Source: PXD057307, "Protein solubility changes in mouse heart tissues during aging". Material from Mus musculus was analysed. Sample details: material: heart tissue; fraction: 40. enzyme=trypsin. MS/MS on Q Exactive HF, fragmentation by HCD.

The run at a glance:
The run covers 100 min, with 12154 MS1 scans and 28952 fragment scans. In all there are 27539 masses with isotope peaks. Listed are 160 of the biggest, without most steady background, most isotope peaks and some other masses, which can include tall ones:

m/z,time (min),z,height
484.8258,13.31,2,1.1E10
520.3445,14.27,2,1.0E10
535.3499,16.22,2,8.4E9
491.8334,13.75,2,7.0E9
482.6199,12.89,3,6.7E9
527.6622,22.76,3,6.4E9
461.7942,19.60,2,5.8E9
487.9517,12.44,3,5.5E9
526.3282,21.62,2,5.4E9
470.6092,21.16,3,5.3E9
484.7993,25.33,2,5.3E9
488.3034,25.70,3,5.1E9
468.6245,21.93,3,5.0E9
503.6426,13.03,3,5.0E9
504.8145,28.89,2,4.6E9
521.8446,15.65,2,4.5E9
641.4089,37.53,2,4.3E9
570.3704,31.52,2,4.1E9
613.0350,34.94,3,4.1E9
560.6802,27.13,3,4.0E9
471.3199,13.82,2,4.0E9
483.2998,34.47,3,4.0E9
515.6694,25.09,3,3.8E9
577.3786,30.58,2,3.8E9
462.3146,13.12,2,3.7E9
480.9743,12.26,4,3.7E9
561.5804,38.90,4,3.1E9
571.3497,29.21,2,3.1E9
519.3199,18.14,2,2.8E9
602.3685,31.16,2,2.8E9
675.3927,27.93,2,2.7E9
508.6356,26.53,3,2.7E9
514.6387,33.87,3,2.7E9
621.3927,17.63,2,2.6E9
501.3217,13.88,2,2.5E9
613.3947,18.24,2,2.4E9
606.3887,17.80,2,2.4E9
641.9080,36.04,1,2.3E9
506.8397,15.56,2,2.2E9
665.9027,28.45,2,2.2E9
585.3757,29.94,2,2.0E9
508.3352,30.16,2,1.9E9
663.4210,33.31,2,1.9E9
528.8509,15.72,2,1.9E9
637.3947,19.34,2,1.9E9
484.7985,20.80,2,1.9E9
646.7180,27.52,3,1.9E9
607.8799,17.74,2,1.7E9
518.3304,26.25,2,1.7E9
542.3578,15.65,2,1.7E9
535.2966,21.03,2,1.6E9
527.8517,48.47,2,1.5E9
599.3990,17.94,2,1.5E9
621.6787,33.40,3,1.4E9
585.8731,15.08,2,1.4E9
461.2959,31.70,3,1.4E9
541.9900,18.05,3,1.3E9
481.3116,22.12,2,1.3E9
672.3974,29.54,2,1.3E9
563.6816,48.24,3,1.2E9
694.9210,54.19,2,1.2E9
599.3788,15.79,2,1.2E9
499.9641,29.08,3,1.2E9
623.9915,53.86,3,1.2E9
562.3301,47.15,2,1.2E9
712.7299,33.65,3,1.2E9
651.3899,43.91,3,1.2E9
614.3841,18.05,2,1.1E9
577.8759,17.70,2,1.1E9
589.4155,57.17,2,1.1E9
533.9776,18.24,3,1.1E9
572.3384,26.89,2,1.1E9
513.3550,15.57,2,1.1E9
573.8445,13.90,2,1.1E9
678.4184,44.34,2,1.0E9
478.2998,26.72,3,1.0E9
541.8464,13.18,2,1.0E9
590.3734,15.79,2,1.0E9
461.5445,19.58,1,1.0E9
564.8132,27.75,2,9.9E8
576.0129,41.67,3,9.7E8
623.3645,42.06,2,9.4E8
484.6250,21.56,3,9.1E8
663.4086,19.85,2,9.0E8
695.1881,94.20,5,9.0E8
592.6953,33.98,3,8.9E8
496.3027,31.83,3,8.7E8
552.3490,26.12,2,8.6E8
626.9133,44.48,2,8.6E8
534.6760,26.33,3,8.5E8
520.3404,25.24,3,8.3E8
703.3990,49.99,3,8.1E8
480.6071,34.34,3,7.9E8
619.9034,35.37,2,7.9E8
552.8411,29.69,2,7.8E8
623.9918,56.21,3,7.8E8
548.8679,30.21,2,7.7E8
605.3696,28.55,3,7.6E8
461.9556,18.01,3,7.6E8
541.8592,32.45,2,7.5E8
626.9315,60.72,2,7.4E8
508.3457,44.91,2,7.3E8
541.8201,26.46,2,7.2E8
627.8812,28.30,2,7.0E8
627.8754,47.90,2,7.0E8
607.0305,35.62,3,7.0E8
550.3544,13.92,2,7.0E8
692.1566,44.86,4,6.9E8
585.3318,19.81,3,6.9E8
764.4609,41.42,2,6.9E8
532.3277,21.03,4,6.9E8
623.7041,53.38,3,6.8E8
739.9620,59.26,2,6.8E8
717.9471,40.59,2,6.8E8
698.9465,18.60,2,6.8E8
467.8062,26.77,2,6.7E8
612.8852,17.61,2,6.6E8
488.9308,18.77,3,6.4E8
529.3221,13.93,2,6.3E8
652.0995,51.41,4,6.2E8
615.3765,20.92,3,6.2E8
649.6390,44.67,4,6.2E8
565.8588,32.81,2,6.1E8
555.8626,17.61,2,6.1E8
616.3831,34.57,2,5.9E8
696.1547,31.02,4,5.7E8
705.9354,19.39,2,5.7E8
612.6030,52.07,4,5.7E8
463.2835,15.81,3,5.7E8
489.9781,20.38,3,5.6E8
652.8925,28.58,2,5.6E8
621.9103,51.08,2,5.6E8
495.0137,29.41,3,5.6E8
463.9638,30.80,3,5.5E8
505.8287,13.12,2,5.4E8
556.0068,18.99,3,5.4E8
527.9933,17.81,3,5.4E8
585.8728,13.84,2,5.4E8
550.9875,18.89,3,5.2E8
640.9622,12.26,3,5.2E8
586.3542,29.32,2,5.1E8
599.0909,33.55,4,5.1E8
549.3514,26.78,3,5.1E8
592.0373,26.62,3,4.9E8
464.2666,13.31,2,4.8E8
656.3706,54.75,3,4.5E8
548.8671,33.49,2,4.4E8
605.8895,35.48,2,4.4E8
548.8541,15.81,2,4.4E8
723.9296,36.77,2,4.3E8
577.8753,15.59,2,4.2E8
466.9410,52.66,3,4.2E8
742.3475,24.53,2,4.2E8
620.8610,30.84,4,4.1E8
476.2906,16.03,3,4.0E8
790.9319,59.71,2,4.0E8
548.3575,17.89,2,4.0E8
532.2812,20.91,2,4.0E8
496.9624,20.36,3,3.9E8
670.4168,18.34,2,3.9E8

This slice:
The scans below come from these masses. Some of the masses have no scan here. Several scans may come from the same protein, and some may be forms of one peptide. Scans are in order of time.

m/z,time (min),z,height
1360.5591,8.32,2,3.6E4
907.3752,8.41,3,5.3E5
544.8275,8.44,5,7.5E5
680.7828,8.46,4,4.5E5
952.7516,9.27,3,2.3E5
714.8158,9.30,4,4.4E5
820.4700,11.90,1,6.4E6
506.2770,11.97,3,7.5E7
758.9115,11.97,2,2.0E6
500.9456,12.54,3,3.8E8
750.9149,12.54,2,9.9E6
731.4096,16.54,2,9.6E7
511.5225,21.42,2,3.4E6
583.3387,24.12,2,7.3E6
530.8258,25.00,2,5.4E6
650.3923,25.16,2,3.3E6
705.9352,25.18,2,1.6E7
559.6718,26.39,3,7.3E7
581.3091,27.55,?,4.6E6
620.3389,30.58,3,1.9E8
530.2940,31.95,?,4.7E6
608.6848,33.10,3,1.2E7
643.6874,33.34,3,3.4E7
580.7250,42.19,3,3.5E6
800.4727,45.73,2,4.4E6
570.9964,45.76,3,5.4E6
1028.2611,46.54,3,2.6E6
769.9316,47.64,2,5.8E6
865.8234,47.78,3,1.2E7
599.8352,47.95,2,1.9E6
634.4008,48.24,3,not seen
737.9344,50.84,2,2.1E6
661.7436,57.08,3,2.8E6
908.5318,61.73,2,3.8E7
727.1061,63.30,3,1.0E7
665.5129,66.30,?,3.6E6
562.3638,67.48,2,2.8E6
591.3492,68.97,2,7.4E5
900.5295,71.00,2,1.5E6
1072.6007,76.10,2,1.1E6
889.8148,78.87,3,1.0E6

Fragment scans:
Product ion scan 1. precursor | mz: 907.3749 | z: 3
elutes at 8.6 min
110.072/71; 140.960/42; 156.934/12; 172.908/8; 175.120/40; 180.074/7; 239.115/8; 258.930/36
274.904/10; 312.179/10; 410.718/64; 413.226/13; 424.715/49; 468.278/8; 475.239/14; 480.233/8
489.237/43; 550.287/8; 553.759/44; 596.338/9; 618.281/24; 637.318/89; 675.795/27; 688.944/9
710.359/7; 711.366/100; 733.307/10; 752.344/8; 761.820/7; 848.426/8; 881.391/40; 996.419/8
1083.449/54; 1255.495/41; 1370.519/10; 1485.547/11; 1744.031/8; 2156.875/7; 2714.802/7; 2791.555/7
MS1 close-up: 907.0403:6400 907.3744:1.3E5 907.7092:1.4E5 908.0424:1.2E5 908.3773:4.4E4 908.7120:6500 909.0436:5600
Possible identities:
1) [+304.2071]-YQDHEEEDDGDSDEDSHTHR 0.99
Matched peaks: 711.366 = b3, 637.318 = y5, 110.072 = Imm-H, 1083.449 = y9, 424.715 = b4^2, 553.759 = b6^2, 489.237 = b5^2, 1255.495 = y11, 881.391 = y7, 175.120 = y1, 675.795 = b8^2, 618.281 = b7^2, 413.226 = y3, 1485.547 = y13, 312.179 = y2, 733.307 = b9^2, 1370.519 = y12, 596.338 = b2, 848.426 = b4, 239.115 = internal HT, 752.344 = y6, 996.419 = y8, 550.287 = y4, 468.278 = b1, 480.233 = b5-H2O^2, 761.820 = b10^2

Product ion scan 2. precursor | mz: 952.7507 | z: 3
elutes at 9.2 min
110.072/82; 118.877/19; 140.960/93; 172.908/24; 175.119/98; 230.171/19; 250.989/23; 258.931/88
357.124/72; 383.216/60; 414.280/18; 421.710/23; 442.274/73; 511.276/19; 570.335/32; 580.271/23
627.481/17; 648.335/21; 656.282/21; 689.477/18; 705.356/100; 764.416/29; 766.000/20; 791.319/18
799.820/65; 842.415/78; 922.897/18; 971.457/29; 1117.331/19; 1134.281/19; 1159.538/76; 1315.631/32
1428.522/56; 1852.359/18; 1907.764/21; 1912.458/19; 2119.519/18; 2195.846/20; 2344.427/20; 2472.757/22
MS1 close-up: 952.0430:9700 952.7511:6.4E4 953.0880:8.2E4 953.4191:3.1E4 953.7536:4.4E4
Possible identities:
1) [+304.2071]-HQGHSDDDDDDGVSTEHGHQAHR 0.99
Matched peaks: 705.356 = y6, 175.119 = y1, 110.072 = Imm-H, 842.415 = y7, 1159.538 = y10, 442.274 = b1, 799.820 = b12^2, 383.216 = y3, 570.335 = b2, 1315.631 = y12, 764.416 = b4, 971.457 = y8, 580.271 = y10^2, 421.710 = y7^2, 656.282 = b9^2, 648.335 = y5, 511.276 = y4, 414.280 = a1

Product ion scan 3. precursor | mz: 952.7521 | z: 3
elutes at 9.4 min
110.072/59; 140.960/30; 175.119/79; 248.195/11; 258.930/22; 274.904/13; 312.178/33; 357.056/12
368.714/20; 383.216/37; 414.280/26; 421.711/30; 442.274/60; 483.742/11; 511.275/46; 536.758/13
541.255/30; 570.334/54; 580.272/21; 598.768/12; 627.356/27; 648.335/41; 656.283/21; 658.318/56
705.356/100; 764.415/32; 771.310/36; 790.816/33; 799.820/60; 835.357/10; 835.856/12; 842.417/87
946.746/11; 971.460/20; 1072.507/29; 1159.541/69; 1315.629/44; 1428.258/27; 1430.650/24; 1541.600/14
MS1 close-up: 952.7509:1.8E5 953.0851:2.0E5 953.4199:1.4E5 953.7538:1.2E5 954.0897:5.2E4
Same precursor as scan 2 and at about the same time. The peaks in common include scan 2's y5, y6, y7, y7^2, y8, y10, y10^2 and y12.
Possible identities:
1) [+304.2071]-HQGHSDDDDDDGVSTEHGHQAHR 0.99
Matched peaks: 705.356 = y6, 842.417 = y7, 175.119 = y1, 1159.541 = y10, 442.274 = b1, 799.820 = b12^2, 110.072 = Imm-H, 658.318 = y12^2, 570.334 = b2, 511.275 = y4, 1315.629 = y12, 648.335 = y5, 383.216 = y3, 771.310 = b11^2, 790.816 = b12-H2O^2, 312.178 = y2, 764.415 = b4, 421.711 = y7^2, 541.255 = b7^2, 1072.507 = y9, 627.356 = b3, 414.280 = a1, 1430.650 = y13, 656.283 = b9^2, 580.272 = y10^2, 971.460 = y8, 1541.600 = b11, 536.758 = y9^2, 598.768 = b8^2, 483.742 = b6^2, 946.746 = parent-H2O^3

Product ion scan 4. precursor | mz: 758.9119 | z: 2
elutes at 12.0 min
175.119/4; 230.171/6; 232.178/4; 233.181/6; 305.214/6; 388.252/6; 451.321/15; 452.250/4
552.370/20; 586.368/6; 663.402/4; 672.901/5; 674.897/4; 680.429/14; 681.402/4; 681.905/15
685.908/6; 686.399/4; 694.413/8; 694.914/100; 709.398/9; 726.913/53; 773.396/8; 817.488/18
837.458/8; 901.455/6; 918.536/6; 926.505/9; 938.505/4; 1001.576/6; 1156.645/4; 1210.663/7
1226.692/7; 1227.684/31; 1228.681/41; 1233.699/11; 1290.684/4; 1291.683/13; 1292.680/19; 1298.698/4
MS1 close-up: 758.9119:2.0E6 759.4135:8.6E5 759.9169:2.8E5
Possible identities:
1) [+304.2071]-M[+15.9949]M[+15.9949]THQTK[+304.2071] 0.99
Matched peaks: 726.913 = parent-CH4SO^2, 552.370 = y2, 817.488 = y4, 451.321 = y1, 680.429 = y3, 773.396 = b4-CH4SO, 918.536 = y5, 901.455 = b5-CH4SO, 1001.576 = y6-CH4SO, 305.214 = intact tag, 452.250 = b1, 663.402 = y3-NH3

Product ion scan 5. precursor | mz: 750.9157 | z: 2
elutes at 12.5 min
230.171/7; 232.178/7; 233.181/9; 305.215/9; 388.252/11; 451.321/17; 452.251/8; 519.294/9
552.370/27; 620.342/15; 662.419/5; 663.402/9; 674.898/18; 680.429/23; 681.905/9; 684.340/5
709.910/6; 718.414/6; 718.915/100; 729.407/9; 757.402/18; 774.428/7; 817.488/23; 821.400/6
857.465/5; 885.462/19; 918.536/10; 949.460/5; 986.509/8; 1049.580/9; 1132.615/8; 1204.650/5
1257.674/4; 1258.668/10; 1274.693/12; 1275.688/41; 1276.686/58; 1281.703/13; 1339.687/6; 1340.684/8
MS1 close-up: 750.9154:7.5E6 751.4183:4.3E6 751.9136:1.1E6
Relative to scan 4, this peptide measures about 15.99 Da lighter. The peaks in common include that scan's b1, y1, y2, y3, y4 and y5.
Possible identities:
1) [+304.2071]-M[+15.9949]MTHQTK[+304.2071] 0.99
Matched peaks: 718.915 = parent-CH4SO^2, 552.370 = y2, 680.429 = y3, 817.488 = y4, 885.462 = b5-CH4SO, 757.402 = b4-CH4SO, 451.321 = y1, 620.342 = b3-CH4SO, 918.536 = y5, 519.294 = b2-CH4SO, 663.402 = y3-NH3, 305.215 = intact tag, 1049.580 = y6, 986.509 = b6-CH4SO, 452.251 = b1, 821.400 = b4, 684.340 = b3, 662.419 = y3-H2O, 949.460 = b5

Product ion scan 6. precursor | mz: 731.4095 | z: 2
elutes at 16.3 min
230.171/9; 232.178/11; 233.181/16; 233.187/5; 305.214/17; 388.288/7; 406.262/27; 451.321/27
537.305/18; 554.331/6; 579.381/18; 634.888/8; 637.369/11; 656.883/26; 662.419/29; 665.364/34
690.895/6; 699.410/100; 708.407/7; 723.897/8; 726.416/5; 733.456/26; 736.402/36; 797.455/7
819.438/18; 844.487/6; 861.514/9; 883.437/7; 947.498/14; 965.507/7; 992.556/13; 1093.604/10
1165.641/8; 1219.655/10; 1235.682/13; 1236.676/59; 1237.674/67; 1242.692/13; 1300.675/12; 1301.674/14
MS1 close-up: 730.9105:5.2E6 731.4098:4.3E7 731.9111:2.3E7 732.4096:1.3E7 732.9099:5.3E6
Possible identities:
1) [+304.2071]-TMQAM[+15.9949]QK[+304.2071] 0.99
Matched peaks: 699.410 = parent-CH4SO^2, 736.402 = b4, 665.364 = b3, 662.419 = y3-CH4SO, 451.321 = y1, 406.262 = b1, 733.456 = y4-CH4SO, 537.305 = b2, 579.381 = y2, 819.438 = b5-CH4SO, 305.214 = intact tag, 947.498 = b6-CH4SO, 992.556 = y6-CH4SO, 637.369 = a3, 861.514 = y5-CH4SO, 708.407 = y3-H2O, 883.437 = b5, 797.455 = y4, 726.416 = y3

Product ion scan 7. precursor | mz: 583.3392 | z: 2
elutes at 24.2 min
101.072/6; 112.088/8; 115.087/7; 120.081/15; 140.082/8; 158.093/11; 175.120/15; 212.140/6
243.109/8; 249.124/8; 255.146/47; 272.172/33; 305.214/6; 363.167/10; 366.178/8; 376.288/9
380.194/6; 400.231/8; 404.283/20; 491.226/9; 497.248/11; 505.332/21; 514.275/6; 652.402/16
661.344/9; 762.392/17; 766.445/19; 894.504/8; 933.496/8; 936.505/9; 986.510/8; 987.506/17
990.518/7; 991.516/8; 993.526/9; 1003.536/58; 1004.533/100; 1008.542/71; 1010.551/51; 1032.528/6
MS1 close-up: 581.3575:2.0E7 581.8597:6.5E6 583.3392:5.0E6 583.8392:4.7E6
Possible identities:
1) [+304.2071]-VTFNQPR 0.99
Matched peaks: 255.146 = y2-NH3, 272.172 = y2, 505.332 = b2, 404.283 = b1, 766.445 = b4, 762.392 = y6, 652.402 = b3, 120.081 = Imm-F, 175.120 = y1, 158.093 = y1-NH3, 497.248 = y4-NH3, 363.167 = internal TFN, 376.288 = a1, 491.226 = internal TFNQ, 661.344 = y5, 894.504 = b5, 112.088 = Imm-R-NH3, 400.231 = y3, 305.214 = intact tag, 514.275 = y4, 101.072 = Imm-Q

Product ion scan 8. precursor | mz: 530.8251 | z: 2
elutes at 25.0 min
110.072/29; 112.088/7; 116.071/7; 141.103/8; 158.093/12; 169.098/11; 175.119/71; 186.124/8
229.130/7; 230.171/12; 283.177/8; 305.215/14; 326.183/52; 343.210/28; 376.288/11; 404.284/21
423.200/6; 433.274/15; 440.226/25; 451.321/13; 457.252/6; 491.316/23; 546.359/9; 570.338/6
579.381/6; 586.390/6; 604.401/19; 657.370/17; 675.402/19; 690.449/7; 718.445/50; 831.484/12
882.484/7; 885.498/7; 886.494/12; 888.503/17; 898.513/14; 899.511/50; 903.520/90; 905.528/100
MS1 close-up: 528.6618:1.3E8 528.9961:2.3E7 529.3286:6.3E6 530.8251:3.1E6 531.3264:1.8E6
Possible identities:
1) [+304.2071]-VSLNPAR 0.99
Matched peaks: 175.119 = y1, 326.183 = y3-NH3, 718.445 = b4, 343.210 = y3, 440.226 = y4-NH3, 491.316 = b2, 404.284 = b1, 604.401 = b3, 657.370 = y6, 305.215 = intact tag, 158.093 = y1-NH3, 169.098 = internal PA, 376.288 = a1, 141.103 = internal PA-CO, 229.130 = y4^2, 112.088 = Imm-R-NH3, 690.449 = a4, 457.252 = y4, 570.338 = y5, 586.390 = b3-H2O

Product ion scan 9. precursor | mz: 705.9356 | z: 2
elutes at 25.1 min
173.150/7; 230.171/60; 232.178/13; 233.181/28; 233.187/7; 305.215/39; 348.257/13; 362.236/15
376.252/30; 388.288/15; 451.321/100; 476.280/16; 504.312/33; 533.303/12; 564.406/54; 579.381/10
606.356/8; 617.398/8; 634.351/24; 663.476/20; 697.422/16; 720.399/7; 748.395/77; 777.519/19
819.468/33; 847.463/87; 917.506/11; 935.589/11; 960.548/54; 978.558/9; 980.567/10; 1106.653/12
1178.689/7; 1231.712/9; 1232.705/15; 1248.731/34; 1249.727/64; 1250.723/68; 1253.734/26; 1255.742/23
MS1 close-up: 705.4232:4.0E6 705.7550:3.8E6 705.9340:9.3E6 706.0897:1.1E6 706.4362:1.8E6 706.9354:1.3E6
Possible identities:
1) [+304.2071]-GNGTNVIK[+304.2071] 0.99
Matched peaks: 451.321 = y1, 847.463 = b6, 748.395 = b5, 564.406 = y2, 960.548 = b7, 305.215 = intact tag, 819.468 = a6, 634.351 = b4, 663.476 = y3, 777.519 = y4, 697.422 = parent-NH3^2, 476.280 = b2, 362.236 = b1, 533.303 = b3, 935.589 = y6, 606.356 = a4, 720.399 = a5

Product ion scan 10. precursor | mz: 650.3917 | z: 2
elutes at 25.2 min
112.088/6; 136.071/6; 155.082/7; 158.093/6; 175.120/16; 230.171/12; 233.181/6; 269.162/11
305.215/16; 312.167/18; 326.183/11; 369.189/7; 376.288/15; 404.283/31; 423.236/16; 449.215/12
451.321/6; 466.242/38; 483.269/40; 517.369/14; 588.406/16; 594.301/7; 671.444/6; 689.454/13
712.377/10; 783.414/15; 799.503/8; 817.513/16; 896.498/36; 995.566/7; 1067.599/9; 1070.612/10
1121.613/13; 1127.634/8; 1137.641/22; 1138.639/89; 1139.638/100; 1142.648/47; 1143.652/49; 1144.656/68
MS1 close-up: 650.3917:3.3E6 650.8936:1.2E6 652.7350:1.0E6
Possible identities:
1) [+304.2071]-VLATQPGPGR 0.99
Matched peaks: 483.269 = y5, 466.242 = y5-NH3, 896.498 = y9, 404.283 = b1, 312.167 = y3-NH3, 305.215 = intact tag, 817.513 = b5, 588.406 = b3, 175.120 = y1, 376.288 = a1, 783.414 = y8, 517.369 = b2, 689.454 = b4, 712.377 = y7, 799.503 = b5-H2O, 369.189 = y4-NH3, 594.301 = y6-NH3, 671.444 = b4-H2O, 158.093 = y1-NH3, 112.088 = Imm-R-NH3

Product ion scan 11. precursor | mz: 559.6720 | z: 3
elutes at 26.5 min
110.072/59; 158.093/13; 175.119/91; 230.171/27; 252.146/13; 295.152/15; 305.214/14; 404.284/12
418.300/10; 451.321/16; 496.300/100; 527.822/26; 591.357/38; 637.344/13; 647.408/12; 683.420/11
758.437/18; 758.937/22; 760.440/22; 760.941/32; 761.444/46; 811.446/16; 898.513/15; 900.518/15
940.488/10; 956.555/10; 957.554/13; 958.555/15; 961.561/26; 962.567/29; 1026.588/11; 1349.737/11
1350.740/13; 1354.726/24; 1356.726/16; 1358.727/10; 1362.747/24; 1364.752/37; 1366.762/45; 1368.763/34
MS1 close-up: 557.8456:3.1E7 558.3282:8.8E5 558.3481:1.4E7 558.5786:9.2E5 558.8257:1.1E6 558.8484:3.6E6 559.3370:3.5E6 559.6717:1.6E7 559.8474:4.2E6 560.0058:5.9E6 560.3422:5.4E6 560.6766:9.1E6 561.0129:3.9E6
Possible identities:
1) [+304.2071]-K[+304.2071]ELSDIAHR 0.99
Matched peaks: 496.300 = y4, 175.119 = y1, 110.072 = Imm-H, 591.357 = b5^2, 811.446 = y7, 295.152 = y2-NH3, 305.214 = intact tag, 158.093 = y1-NH3, 683.420 = b7^2, 940.488 = y8

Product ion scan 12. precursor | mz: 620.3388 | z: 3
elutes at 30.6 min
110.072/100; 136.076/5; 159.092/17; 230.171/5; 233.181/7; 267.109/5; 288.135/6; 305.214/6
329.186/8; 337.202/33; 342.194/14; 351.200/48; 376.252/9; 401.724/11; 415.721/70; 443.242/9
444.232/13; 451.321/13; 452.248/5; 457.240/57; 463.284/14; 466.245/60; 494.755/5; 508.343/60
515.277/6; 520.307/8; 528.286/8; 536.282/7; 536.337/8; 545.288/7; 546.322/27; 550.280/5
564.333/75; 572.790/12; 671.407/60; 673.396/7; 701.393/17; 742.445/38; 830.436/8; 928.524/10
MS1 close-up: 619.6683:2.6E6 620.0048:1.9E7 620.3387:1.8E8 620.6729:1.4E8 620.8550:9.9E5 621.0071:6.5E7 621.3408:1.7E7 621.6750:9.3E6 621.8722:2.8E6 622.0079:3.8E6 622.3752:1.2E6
Possible identities:
1) [+304.2071]-ASTHETWAYGK[+304.2071] 0.99
Matched peaks: 110.072 = Imm-H, 564.333 = b3, 415.721 = b5^2, 508.343 = y2, 671.407 = y3, 466.245 = b6^2, 457.240 = b6-H2O^2, 351.200 = b4^2, 742.445 = y4, 546.322 = b3-H2O, 159.092 = Imm-W, 701.393 = b4, 342.194 = b4-H2O^2, 463.284 = b2, 451.321 = y1, 928.524 = y5, 376.252 = b1, 536.337 = a3, 830.436 = b5, 673.396 = a4, 305.214 = intact tag, 288.135 = internal TW, 267.109 = internal HE, 136.076 = Imm-Y, 550.280 = b7-H2O^2

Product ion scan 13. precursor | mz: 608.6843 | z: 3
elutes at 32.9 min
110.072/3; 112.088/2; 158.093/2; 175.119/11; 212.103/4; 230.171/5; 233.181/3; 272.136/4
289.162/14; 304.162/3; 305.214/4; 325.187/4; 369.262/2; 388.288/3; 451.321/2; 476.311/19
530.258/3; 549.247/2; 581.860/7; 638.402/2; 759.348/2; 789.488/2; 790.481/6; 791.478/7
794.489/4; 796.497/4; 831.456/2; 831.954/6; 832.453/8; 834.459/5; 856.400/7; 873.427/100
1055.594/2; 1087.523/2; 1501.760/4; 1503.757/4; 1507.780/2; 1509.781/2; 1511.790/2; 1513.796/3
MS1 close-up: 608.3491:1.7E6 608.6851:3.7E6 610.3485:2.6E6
Possible identities:
1) [+304.2071]-K[+304.2071]VDPNLMENR 0.99
Matched peaks: 873.427 = y7, 476.311 = b3^2, 289.162 = y2, 175.119 = y1, 581.860 = b5^2, 856.400 = y7-NH3, 305.214 = intact tag, 272.136 = y2-NH3, 212.103 = internal PN, 325.187 = internal PNL, 1087.523 = y9, 369.262 = b1^2, 638.402 = b6^2, 158.093 = y1-NH3, 759.348 = y6-NH3, 549.247 = y4, 112.088 = Imm-R-NH3

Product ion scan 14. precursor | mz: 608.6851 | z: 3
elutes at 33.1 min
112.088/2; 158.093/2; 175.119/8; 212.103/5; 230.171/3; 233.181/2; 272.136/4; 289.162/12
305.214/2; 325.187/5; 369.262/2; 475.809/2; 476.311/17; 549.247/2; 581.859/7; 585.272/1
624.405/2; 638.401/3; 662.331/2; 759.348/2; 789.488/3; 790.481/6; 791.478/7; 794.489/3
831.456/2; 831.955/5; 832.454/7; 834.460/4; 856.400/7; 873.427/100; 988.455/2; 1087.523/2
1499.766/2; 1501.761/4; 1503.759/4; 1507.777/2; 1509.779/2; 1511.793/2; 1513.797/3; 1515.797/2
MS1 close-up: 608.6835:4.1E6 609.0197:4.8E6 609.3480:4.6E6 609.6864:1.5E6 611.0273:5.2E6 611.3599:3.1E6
The same precursor as scan 13 and at about the same time. Recurring here: that scan's b3^2, b5^2, b6^2, y1, y2, y4, y7 and y9.
Possible identities:
1) [+304.2071]-K[+304.2071]VDPNLMENR 0.99
Matched peaks: 873.427 = y7, 476.311 = b3^2, 289.162 = y2, 175.119 = y1, 856.400 = y7-NH3, 581.859 = b5^2, 325.187 = internal PNL, 212.103 = internal PN, 272.136 = y2-NH3, 638.401 = b6^2, 662.331 = y5, 1087.523 = y9, 759.348 = y6-NH3, 305.214 = intact tag, 549.247 = y4, 112.088 = Imm-R-NH3, 988.455 = y8, 158.093 = y1-NH3, 369.262 = b1^2, 585.272 = internal PNLME

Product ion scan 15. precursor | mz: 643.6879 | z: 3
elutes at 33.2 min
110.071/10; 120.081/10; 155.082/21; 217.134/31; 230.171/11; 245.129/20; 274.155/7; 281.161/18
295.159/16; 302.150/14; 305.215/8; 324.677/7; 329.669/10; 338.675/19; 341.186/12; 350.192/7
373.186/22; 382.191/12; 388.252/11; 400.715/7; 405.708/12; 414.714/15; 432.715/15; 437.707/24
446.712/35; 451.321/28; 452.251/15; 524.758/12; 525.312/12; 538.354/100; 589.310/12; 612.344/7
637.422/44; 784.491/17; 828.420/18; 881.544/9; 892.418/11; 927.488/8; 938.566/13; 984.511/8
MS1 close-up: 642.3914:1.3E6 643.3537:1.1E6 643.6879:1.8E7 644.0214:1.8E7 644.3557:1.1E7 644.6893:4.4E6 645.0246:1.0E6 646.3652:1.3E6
Possible identities:
1) [+304.2071]-M[+15.9949]HSSEVGPFVSK[+304.2071] 0.99
Matched peaks: 538.354 = y2, 637.422 = y3, 446.712 = b5^2, 217.134 = internal PF-CO, 451.321 = y1, 437.707 = b5-H2O^2, 373.186 = b4-H2O^2, 155.082 = internal GP, 245.129 = internal PF, 338.675 = b3^2, 828.420 = b5-CH4SO, 784.491 = y4, 295.159 = b2^2, 452.251 = b1, 302.150 = internal GPF, 938.566 = y6, 382.191 = b4^2, 524.758 = b7^2, 525.312 = b2-CH4SO, 589.310 = b2, 892.418 = b5, 110.071 = Imm-H, 120.081 = Imm-F, 329.669 = b3-H2O^2, 881.544 = y5, 984.511 = b7-CH4SO, 927.488 = b6-CH4SO, 305.215 = intact tag, 612.344 = b3-CH4SO

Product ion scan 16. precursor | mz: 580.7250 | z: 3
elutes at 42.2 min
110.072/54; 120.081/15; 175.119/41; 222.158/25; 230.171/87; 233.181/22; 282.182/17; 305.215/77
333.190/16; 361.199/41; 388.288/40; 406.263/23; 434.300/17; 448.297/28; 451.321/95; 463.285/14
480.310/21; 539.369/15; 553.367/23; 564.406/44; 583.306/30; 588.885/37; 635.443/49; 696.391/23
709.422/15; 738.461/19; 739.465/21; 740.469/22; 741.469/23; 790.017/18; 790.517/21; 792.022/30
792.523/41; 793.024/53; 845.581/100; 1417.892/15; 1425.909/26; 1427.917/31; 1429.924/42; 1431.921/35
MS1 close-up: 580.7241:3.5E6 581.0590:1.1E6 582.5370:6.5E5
Possible identities:
1) [+304.2071]-TGK[+304.2071]PIAIK[+304.2071] 0.99
Matched peaks: 845.581 = y5, 451.321 = y1, 305.215 = intact tag, 635.443 = y3, 564.406 = y2, 588.885 = b6^2, 448.297 = b3^2, 406.263 = b1, 553.367 = b5^2, 282.182 = internal PIA, 463.285 = b2

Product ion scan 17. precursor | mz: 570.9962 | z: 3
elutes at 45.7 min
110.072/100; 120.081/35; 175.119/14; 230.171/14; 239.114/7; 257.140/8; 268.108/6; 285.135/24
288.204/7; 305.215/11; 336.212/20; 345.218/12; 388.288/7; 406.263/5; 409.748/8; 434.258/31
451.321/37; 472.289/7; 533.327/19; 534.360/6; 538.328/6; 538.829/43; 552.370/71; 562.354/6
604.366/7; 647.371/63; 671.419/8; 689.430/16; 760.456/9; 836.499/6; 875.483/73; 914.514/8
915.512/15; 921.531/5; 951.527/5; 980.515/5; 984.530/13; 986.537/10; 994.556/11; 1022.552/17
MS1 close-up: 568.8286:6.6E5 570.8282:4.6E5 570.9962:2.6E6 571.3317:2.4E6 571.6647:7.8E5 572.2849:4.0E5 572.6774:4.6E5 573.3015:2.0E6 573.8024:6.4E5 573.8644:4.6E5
Possible identities:
1) [+304.2071]-EVNIDFHTK[+304.2071] 0.99
Matched peaks: 110.072 = Imm-H, 875.483 = b5, 552.370 = y2, 647.371 = b3, 451.321 = y1, 120.081 = Imm-F, 434.258 = b1, 285.135 = internal FH, 336.212 = y3-H2O^2, 533.327 = b2, 1022.552 = b6, 689.430 = y3, 345.218 = y3^2, 305.215 = intact tag, 994.556 = a6, 760.456 = b4, 257.140 = internal FH-CO, 671.419 = y3-H2O, 409.748 = y4-H2O^2, 239.114 = internal HT, 836.499 = y4, 534.360 = y2-H2O, 951.527 = y5, 406.263 = a1

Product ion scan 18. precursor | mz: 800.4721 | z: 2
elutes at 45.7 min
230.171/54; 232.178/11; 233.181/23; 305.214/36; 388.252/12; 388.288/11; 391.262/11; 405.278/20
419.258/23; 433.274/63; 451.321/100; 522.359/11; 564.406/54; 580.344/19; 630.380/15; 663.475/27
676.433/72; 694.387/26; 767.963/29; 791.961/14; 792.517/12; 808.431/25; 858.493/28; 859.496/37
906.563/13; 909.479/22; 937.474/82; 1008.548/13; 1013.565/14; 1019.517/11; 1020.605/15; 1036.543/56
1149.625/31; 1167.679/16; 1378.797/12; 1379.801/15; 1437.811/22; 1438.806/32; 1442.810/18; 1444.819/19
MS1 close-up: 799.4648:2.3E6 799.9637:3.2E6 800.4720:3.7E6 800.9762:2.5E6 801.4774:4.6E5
Possible identities:
1) [+304.2071]-QFNNEVLK[+304.2071] 0.99
Matched peaks: 451.321 = y1, 937.474 = b5, 433.274 = b1, 1036.543 = b6, 564.406 = y2, 305.214 = intact tag, 1149.625 = b7, 663.475 = y3, 694.387 = b3, 808.431 = b4, 909.479 = a5, 405.278 = a1, 580.344 = b2, 1167.679 = y7, 1020.605 = y6, 791.961 = parent-NH3^2, 906.563 = y5, 1008.548 = a6, 792.517 = y4, 388.252 = y4-NH3^2, 1019.517 = b6-NH3

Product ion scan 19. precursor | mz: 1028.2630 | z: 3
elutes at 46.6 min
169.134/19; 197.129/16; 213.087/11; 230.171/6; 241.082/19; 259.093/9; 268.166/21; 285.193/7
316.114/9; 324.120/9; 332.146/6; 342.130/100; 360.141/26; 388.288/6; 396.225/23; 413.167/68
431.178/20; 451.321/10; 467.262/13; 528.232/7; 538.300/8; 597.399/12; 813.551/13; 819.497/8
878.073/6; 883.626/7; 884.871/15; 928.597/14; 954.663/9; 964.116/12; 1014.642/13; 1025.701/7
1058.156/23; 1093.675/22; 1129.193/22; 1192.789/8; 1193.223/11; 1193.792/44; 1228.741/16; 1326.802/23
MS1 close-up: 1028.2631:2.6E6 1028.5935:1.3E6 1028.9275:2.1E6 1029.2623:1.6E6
Possible identities:
1) [+42.0106]-SETAPVAQAASTATEK[+304.2071]PAAAK[+304.2071]K[+304.2071] 0.99
Matched peaks: 342.130 = b3-H2O, 413.167 = b4-H2O, 1193.792 = y6, 360.141 = b3, 1326.802 = y18^2, 396.225 = internal PVAQ, 1058.156 = y12^2, 1129.193 = y14^2, 1093.675 = y13^2, 268.166 = internal APV, 431.178 = b4, 241.082 = b2-H2O, 169.134 = internal PV-CO, 1228.741 = y16^2, 197.129 = internal PV, 928.597 = y9^2, 467.262 = internal PVAQA, 813.551 = y7^2, 1014.642 = y11^2, 964.116 = y10^2, 597.399 = y6^2, 1193.223 = y15^2, 451.321 = y1, 954.663 = y3, 259.093 = b2, 538.300 = internal PVAQAA, 883.626 = y2, 528.232 = b5, 1025.701 = y4, 332.146 = a3, 878.073 = y8^2

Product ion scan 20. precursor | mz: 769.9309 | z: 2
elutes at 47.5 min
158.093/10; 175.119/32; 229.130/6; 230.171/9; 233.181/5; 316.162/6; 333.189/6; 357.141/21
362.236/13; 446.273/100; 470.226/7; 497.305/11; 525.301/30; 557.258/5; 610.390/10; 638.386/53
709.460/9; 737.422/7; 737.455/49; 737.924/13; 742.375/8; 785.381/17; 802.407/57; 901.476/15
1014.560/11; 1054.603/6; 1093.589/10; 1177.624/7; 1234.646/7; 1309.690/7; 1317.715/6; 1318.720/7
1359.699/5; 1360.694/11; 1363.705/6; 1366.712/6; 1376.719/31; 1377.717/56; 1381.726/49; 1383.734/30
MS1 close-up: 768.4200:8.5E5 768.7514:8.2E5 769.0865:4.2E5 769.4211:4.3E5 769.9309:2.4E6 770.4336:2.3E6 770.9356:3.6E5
Possible identities:
1) [+304.2071]-GYLVPSGDLSAR 0.99
Matched peaks: 446.273 = y4, 802.407 = y8, 638.386 = b3, 737.455 = b4, 175.119 = y1, 525.301 = b2, 357.141 = internal PSGD, 785.381 = y8-NH3, 901.476 = y9, 362.236 = b1, 1014.560 = y10, 497.305 = a2, 158.093 = y1-NH3, 1093.589 = b8, 610.390 = a3, 709.460 = a4, 470.226 = internal PSGDL, 1177.624 = y11, 229.130 = y2-NH3, 316.162 = y3-NH3, 333.189 = y3, 557.258 = internal PSGDLS

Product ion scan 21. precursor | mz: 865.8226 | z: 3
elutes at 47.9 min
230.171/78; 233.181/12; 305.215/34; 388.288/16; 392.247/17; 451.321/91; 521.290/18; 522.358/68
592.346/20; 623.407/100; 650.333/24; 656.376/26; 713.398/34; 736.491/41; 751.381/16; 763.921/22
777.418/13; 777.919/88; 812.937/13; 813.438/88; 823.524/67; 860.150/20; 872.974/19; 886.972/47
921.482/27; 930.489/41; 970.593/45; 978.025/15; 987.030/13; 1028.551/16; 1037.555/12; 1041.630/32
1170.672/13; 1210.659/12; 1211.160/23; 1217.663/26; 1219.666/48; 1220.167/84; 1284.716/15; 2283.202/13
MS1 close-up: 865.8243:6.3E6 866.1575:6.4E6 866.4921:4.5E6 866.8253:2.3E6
Possible identities:
1) [+304.2071]-SEETK[+304.2071]QNEAFSLTAK[+304.2071] 0.99
Matched peaks: 623.407 = y3, 451.321 = y1, 777.919 = b8^2, 813.438 = b9^2, 522.358 = y2, 823.524 = y5, 886.972 = b10^2, 970.593 = y6, 736.491 = y4, 930.489 = b11^2, 305.215 = intact tag, 713.398 = b7^2, 1041.630 = y7, 921.482 = b11-H2O^2, 656.376 = b6^2, 650.333 = b3, 592.346 = b5^2, 860.150 = parent-NH3^3, 521.290 = b2, 392.247 = b1, 751.381 = b4, 1028.551 = b13-H2O^2, 1284.716 = y9, 978.025 = b12-H2O^2, 1170.672 = y8, 987.030 = b12^2, 1037.555 = b13^2

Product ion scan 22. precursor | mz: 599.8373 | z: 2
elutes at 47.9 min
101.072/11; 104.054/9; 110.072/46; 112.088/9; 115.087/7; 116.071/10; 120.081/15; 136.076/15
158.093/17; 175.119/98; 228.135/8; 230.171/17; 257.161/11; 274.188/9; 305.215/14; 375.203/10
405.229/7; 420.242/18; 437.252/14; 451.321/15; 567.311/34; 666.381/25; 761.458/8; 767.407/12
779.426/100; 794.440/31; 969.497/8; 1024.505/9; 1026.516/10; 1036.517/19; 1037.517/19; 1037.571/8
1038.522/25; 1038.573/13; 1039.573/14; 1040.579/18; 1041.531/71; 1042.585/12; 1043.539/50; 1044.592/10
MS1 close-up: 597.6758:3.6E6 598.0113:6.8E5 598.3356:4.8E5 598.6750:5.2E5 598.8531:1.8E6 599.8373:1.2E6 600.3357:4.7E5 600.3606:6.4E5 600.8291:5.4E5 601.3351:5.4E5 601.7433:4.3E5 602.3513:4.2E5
Possible identities:
1) [+304.2071]-DFVQMVR 0.99
Matched peaks: 779.426 = y6, 175.119 = y1, 567.311 = b2, 794.440 = b4, 666.381 = b3, 420.242 = b1, 158.093 = y1-NH3, 120.081 = Imm-F, 305.215 = intact tag, 257.161 = y2-NH3, 101.072 = Imm-Q, 375.203 = internal FVQ, 104.054 = Imm-M, 112.088 = Imm-R-NH3, 274.188 = y2, 228.135 = internal VQ, 405.229 = y3

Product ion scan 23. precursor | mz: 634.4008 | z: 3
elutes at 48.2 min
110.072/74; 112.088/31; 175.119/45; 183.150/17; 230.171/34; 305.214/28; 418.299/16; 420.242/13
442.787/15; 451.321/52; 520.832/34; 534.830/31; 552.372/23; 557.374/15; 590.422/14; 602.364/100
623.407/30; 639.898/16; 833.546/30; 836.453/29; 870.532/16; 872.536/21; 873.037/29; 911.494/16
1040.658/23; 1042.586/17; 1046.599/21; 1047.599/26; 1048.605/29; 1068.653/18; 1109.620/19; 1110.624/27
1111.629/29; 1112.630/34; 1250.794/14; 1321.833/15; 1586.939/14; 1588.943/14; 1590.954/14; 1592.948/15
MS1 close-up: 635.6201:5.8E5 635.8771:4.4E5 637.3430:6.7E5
Possible identities:
1) [+304.2071]-LRPVNPSPLATK[+304.2071] 0.99
Matched peaks: 451.321 = y1, 534.830 = b7^2, 112.088 = Imm-R-NH3, 623.407 = y3, 833.546 = y5, 305.214 = intact tag, 552.372 = y2, 1040.658 = a7, 1068.653 = b7, 418.299 = b1, 639.898 = b9^2, 557.374 = b2-NH3, 442.787 = b5^2

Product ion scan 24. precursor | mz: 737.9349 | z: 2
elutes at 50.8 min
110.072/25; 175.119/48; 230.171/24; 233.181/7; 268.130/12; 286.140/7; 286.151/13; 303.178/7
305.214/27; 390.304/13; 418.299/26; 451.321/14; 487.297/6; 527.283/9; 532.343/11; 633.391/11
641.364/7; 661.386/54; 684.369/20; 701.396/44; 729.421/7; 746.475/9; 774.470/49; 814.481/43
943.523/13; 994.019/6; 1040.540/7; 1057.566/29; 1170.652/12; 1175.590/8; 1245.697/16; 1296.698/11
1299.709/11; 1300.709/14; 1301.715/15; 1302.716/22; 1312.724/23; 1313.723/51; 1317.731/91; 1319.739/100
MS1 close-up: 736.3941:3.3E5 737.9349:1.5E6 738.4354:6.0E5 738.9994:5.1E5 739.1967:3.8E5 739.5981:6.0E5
Possible identities:
1) [+304.2071]-LNELPSTLQR 0.99
Matched peaks: 661.386 = b3, 774.470 = b4, 175.119 = y1, 701.396 = y6, 814.481 = y7, 1057.566 = y9, 305.214 = intact tag, 418.299 = b1, 684.369 = y6-NH3, 286.151 = y2-NH3, 390.304 = a1, 943.523 = y8, 268.130 = internal PST-H2O, 532.343 = b2, 633.391 = a3, 527.283 = internal PSTLQ, 746.475 = a4, 303.178 = y2, 1040.540 = y9-NH3, 286.140 = internal PST, 729.421 = parent-NH3^2

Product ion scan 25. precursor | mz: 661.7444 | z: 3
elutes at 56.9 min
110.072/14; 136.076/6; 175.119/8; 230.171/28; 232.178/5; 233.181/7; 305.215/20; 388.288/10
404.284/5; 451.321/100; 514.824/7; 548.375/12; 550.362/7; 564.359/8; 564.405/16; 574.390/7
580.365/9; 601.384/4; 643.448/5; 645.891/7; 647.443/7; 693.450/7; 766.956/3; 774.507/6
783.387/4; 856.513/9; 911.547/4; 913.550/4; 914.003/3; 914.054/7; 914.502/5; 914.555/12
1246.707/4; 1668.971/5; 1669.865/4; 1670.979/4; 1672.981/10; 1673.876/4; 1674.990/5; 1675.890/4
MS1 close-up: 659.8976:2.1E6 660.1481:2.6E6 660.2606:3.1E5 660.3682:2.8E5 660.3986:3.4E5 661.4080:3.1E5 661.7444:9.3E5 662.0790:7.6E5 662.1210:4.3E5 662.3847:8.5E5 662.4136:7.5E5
Possible identities:
1) [+304.2071]-K[+304.2071]FSGVYLEK[+304.2071] 0.99
Matched peaks: 451.321 = y1, 305.215 = intact tag, 856.513 = y4, 580.365 = y2, 564.359 = b5^2, 514.824 = b4^2, 645.891 = b6^2, 693.450 = y3, 136.076 = Imm-Y, 1246.707 = y8, 766.956 = b8^2

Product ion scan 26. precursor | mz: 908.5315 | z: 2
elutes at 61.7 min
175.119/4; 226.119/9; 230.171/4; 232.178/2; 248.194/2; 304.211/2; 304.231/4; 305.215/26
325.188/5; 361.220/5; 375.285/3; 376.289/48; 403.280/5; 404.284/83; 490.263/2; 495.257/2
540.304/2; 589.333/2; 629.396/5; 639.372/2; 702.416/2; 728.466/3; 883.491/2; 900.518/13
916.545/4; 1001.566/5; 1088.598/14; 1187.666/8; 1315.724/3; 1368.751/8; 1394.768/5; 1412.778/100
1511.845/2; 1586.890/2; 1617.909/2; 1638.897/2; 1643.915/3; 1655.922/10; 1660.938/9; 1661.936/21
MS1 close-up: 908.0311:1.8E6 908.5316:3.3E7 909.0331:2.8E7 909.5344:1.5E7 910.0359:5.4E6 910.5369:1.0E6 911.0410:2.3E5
Possible identities:
1) [+304.2071]-VPQVSTPTLVEVSR 0.99
Matched peaks: 1412.778 = y13, 404.284 = b1, 376.289 = a1, 305.215 = intact tag, 1088.598 = y10, 900.518 = y8, 226.119 = internal PQ, 1187.666 = y11, 361.220 = y3, 1394.768 = y13-H2O, 325.188 = internal PQV, 629.396 = b3, 1001.566 = y9, 175.119 = y1, 916.545 = b6, 728.466 = b4, 1315.724 = y12, 490.263 = y4, 702.416 = y6, 540.304 = internal PTLVE, 589.333 = y5, 639.372 = internal PTLVEV, 883.491 = y8-NH3

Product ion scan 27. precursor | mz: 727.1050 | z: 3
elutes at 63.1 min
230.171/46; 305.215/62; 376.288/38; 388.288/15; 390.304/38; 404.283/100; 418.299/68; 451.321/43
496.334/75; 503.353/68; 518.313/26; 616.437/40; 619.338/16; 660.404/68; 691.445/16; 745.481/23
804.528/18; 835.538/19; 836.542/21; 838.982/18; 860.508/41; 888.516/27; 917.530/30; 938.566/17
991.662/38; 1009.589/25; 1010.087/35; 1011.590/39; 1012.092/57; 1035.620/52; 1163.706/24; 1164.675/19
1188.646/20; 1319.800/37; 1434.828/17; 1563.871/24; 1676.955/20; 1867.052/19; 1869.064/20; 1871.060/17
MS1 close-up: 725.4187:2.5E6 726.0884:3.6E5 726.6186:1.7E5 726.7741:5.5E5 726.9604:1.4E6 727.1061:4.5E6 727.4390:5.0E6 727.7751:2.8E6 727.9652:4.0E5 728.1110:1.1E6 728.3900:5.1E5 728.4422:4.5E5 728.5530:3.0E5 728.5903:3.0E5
Possible identities:
1) [+304.2071]-VVIEDGVGDAVLTRK[+304.2071] 0.99
Matched peaks: 404.283 = b1, 496.334 = y6^2, 660.404 = y10^2, 503.353 = b2, 305.215 = intact tag, 451.321 = y1, 860.508 = b5, 616.437 = b3, 376.288 = a1, 991.662 = y6, 1319.800 = y10, 917.530 = b6, 888.516 = y14^2, 1163.706 = y8, 1563.871 = y12, 745.481 = b4, 1188.646 = b9, 1676.955 = y13, 804.528 = y4-NH3, 838.982 = y13^2, 1434.828 = y11, 691.445 = y3-NH3

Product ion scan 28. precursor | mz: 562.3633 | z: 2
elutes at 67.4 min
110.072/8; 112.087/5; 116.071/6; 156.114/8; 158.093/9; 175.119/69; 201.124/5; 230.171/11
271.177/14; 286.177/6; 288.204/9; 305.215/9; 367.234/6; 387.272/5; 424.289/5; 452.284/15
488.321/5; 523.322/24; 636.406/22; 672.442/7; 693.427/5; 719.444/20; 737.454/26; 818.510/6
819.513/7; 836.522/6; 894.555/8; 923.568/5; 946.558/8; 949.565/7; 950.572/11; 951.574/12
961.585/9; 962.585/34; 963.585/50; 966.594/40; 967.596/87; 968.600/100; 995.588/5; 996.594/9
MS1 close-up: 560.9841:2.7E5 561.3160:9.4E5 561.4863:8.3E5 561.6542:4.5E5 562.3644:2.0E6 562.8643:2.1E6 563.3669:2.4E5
Possible identities:
1) [+304.2071]-FALTVIR 0.99
Matched peaks: 175.119 = y1, 737.454 = b4, 523.322 = b2, 636.406 = b3, 719.444 = b4-H2O, 452.284 = b1, 271.177 = y2-NH3, 158.093 = y1-NH3, 305.215 = intact tag, 288.204 = y2, 672.442 = y6, 286.177 = internal ALT, 836.522 = b5, 818.510 = b5-H2O, 424.289 = a1, 112.087 = Imm-R-NH3, 488.321 = y4, 387.272 = y3

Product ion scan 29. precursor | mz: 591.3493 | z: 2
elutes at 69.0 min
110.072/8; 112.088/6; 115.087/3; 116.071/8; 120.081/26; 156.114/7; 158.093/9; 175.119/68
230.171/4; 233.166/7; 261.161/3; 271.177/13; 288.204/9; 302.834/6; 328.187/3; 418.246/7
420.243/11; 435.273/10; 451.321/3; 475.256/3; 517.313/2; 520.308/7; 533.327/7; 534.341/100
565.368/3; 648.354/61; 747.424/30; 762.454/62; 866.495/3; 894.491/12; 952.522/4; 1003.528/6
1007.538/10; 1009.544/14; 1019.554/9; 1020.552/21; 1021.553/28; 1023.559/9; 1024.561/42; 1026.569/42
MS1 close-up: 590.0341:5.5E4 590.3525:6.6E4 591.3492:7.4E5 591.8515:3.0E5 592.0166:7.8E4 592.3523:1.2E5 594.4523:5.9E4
Possible identities:
1) [+304.2071]-DLDVFLR 0.98
Matched peaks: 534.341 = y4, 175.119 = y1, 762.454 = y6, 648.354 = b3, 747.424 = b4, 120.081 = Imm-F, 271.177 = y2-NH3, 894.491 = b5, 420.243 = b1, 435.273 = y3, 158.093 = y1-NH3, 288.204 = y2, 233.166 = internal FL-CO, 418.246 = y3-NH3, 533.327 = b2, 112.088 = Imm-R-NH3, 261.161 = internal FL, 328.187 = internal LDV, 866.495 = a5, 475.256 = internal LDVF, 517.313 = y4-NH3

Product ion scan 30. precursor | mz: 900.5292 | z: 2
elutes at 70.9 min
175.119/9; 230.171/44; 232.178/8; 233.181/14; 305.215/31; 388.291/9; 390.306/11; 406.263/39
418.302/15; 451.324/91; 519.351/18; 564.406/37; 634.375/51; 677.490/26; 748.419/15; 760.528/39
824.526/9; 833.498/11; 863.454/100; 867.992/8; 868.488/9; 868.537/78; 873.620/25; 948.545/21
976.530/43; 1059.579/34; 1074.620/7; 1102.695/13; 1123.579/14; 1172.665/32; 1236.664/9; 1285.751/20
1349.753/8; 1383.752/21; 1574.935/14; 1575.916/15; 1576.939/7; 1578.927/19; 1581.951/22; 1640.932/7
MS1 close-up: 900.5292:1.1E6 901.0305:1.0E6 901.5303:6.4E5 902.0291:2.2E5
Possible identities:
1) [+304.2071]-TLDNDIM[+15.9949]LIK[+304.2071] 0.99
Matched peaks: 863.454 = b5, 451.324 = y1, 634.375 = b3, 976.530 = b6, 406.263 = b1, 760.528 = y4-CH4SO, 564.406 = y2, 305.215 = intact tag, 677.490 = y3, 519.351 = b2, 748.419 = b4, 1123.579 = b7, 1236.664 = b8, 824.526 = y4, 1349.753 = b9

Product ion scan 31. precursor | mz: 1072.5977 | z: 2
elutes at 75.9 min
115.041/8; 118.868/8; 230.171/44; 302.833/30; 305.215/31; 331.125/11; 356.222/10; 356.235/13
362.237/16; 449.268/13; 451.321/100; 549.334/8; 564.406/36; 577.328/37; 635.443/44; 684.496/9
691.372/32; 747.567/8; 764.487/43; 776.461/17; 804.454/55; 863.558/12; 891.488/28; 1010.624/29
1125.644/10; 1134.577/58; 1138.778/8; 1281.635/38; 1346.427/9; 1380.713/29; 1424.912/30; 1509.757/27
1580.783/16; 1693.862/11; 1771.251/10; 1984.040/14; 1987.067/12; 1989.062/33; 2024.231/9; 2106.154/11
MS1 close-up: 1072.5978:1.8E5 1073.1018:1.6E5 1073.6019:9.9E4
Possible identities:
1) [+304.2071]-GSQGGLSQDFVEALK[+304.2071] 0.99
Matched peaks: 451.321 = y1, 1134.577 = b9, 804.454 = b6, 635.443 = y3, 764.487 = y4, 1281.635 = b10, 577.328 = b3, 564.406 = y2, 691.372 = b5, 305.215 = intact tag, 1010.624 = y6, 1380.713 = b11, 891.488 = b7, 1509.757 = b12, 776.461 = a6, 362.237 = b1, 1580.783 = b13, 449.268 = b2, 863.558 = y5, 331.125 = internal SQD, 1693.862 = b14, 1125.644 = y7, 549.334 = a3

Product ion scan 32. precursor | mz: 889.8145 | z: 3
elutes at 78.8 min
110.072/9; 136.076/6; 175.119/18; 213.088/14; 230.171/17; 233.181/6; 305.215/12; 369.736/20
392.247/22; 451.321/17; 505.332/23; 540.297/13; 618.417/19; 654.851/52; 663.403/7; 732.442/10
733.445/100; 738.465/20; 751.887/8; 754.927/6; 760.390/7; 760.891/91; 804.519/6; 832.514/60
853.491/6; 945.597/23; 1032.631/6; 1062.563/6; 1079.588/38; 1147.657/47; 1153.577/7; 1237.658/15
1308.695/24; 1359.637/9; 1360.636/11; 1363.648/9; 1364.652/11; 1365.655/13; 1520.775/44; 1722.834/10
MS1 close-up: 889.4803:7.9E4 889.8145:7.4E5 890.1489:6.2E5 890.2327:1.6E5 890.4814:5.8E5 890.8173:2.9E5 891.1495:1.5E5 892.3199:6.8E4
Possible identities:
1) [+304.2071]-SLLDVISDPDAGTPEDK[+304.2071]MR 0.99
Matched peaks: 733.445 = b4, 760.891 = y11^2, 832.514 = b5, 654.851 = y9^2, 1147.657 = b8, 1520.775 = y11, 1079.588 = y6, 1308.695 = y9, 505.332 = b2, 945.597 = b6, 392.247 = b1, 369.736 = y3^2, 738.465 = y3, 618.417 = b3, 175.119 = y1, 1237.658 = y8, 213.088 = internal DP, 540.297 = y6^2, 305.215 = intact tag, 1722.834 = y13, 751.887 = y11-H2O^2, 1032.631 = b7, 853.491 = y4, 804.519 = a5, 1062.563 = y6-NH3

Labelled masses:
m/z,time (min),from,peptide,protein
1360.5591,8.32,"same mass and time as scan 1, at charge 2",[+304.2071]-YQDHEEEDDGDSDEDSHTHR,Hrc
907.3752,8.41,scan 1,[+304.2071]-YQDHEEEDDGDSDEDSHTHR,Hrc
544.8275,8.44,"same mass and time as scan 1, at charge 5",[+304.2071]-YQDHEEEDDGDSDEDSHTHR,Hrc
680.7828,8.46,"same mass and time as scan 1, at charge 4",[+304.2071]-YQDHEEEDDGDSDEDSHTHR,Hrc
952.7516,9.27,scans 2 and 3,[+304.2071]-HQGHSDDDDDDGVSTEHGHQAHR,Hrc
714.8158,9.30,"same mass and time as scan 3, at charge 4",[+304.2071]-HQGHSDDDDDDGVSTEHGHQAHR,Hrc
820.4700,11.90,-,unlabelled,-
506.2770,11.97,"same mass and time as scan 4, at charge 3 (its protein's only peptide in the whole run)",[+304.2071]-M[+15.9949]M[+15.9949]THQTK[+304.2071],mt-Nd2 (rests on one peptide)
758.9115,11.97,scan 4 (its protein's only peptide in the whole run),[+304.2071]-M[+15.9949]M[+15.9949]THQTK[+304.2071],mt-Nd2 (rests on one peptide)
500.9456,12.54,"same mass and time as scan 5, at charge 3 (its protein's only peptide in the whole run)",[+304.2071]-M[+15.9949]MTHQTK[+304.2071],mt-Nd2 (rests on one peptide)
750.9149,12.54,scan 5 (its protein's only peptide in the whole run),[+304.2071]-M[+15.9949]MTHQTK[+304.2071],mt-Nd2 (rests on one peptide)
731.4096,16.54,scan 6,[+304.2071]-TMQAM[+15.9949]QK[+304.2071],Actn2
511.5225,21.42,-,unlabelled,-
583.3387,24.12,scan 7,[+304.2071]-VTFNQPR,Ltbp4
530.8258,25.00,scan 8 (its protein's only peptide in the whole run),[+304.2071]-VSLNPAR,Coro7 (rests on one peptide)
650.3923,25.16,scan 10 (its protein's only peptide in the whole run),[+304.2071]-VLATQPGPGR,Rrp12 (rests on one peptide)
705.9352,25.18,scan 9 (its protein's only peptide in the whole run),[+304.2071]-GNGTNVIK[+304.2071],Slc25a24 (rests on one peptide)
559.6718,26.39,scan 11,[+304.2071]-K[+304.2071]ELSDIAHR,Aldoa
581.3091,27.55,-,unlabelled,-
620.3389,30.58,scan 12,[+304.2071]-ASTHETWAYGK[+304.2071],Actn2
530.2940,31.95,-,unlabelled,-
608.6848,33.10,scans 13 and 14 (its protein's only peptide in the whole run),[+304.2071]-K[+304.2071]VDPNLMENR,Pecam1 (rests on one peptide)
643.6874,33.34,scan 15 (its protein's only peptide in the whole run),[+304.2071]-M[+15.9949]HSSEVGPFVSK[+304.2071],Auh (rests on one peptide)
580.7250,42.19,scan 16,[+304.2071]-TGK[+304.2071]PIAIK[+304.2071],Csde1
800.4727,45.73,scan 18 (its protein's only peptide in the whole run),[+304.2071]-QFNNEVLK[+304.2071],Glipr2 (rests on one peptide)
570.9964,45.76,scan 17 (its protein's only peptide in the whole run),[+304.2071]-EVNIDFHTK[+304.2071],Rgs18 (rests on one peptide)
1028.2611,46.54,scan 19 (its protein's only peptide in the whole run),[+42.0106]-SETAPVAQAASTATEK[+304.2071]PAAAK[+304.2071]K[+304.2071],H1-1 (rests on one peptide)
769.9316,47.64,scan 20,[+304.2071]-GYLVPSGDLSAR,Ltbp4
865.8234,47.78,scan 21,[+304.2071]-SEETK[+304.2071]QNEAFSLTAK[+304.2071],C3
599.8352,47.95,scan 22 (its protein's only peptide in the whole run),[+304.2071]-DFVQMVR,Ubash3b (rests on one peptide)
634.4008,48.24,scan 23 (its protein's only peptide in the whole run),[+304.2071]-LRPVNPSPLATK[+304.2071],Fxr2 (rests on one peptide)
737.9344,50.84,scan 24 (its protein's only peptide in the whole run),[+304.2071]-LNELPSTLQR,Numbl (rests on one peptide)
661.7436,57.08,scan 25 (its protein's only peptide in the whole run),[+304.2071]-K[+304.2071]FSGVYLEK[+304.2071],Inmt (rests on one peptide)
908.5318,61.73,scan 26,[+304.2071]-VPQVSTPTLVEVSR,"ALB of Bos taurus, a contaminant"
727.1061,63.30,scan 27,[+304.2071]-VVIEDGVGDAVLTRK[+304.2071],C3
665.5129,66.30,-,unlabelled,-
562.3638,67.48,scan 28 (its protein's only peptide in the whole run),[+304.2071]-FALTVIR,Tigar (rests on one peptide)
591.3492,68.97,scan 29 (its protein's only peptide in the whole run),[+304.2071]-DLDVFLR,Magi3 (rests on one peptide)
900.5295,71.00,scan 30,[+304.2071]-TLDNDIM[+15.9949]LIK[+304.2071],"Trypsin (P00761) of Sus scrofa, a contaminant"
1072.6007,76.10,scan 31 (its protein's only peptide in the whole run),[+304.2071]-GSQGGLSQDFVEALK[+304.2071],Ldhd (rests on one peptide)
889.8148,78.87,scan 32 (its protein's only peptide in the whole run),[+304.2071]-SLLDVISDPDAGTPEDK[+304.2071]MR,Scfd1 (rests on one peptide)

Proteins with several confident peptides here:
- Scans 1, 2 and 3: 2 peptides of Histidine rich calcium binding protein (Hrc, G5E8J6). These scans cover residues 215-257 of its 738 residues.
- Scans 6 and 12: 2 peptides of Alpha-actinin-2 (Actn2, Q9JI91). These scans cover residues 312-318 and 410-420 of its 894 residues.
- Scans 7 and 20: 2 peptides of Latent-transforming growth factor beta-binding protein 4 (Ltbp4, Q8K4G1). These scans cover residues 485-491 and 1282-1293 of its 1666 residues.
- Scans 21 and 27: 2 peptides of Complement C3 (C3, P01027). These scans cover residues 292-306 and 1321-1335 of its 1663 residues.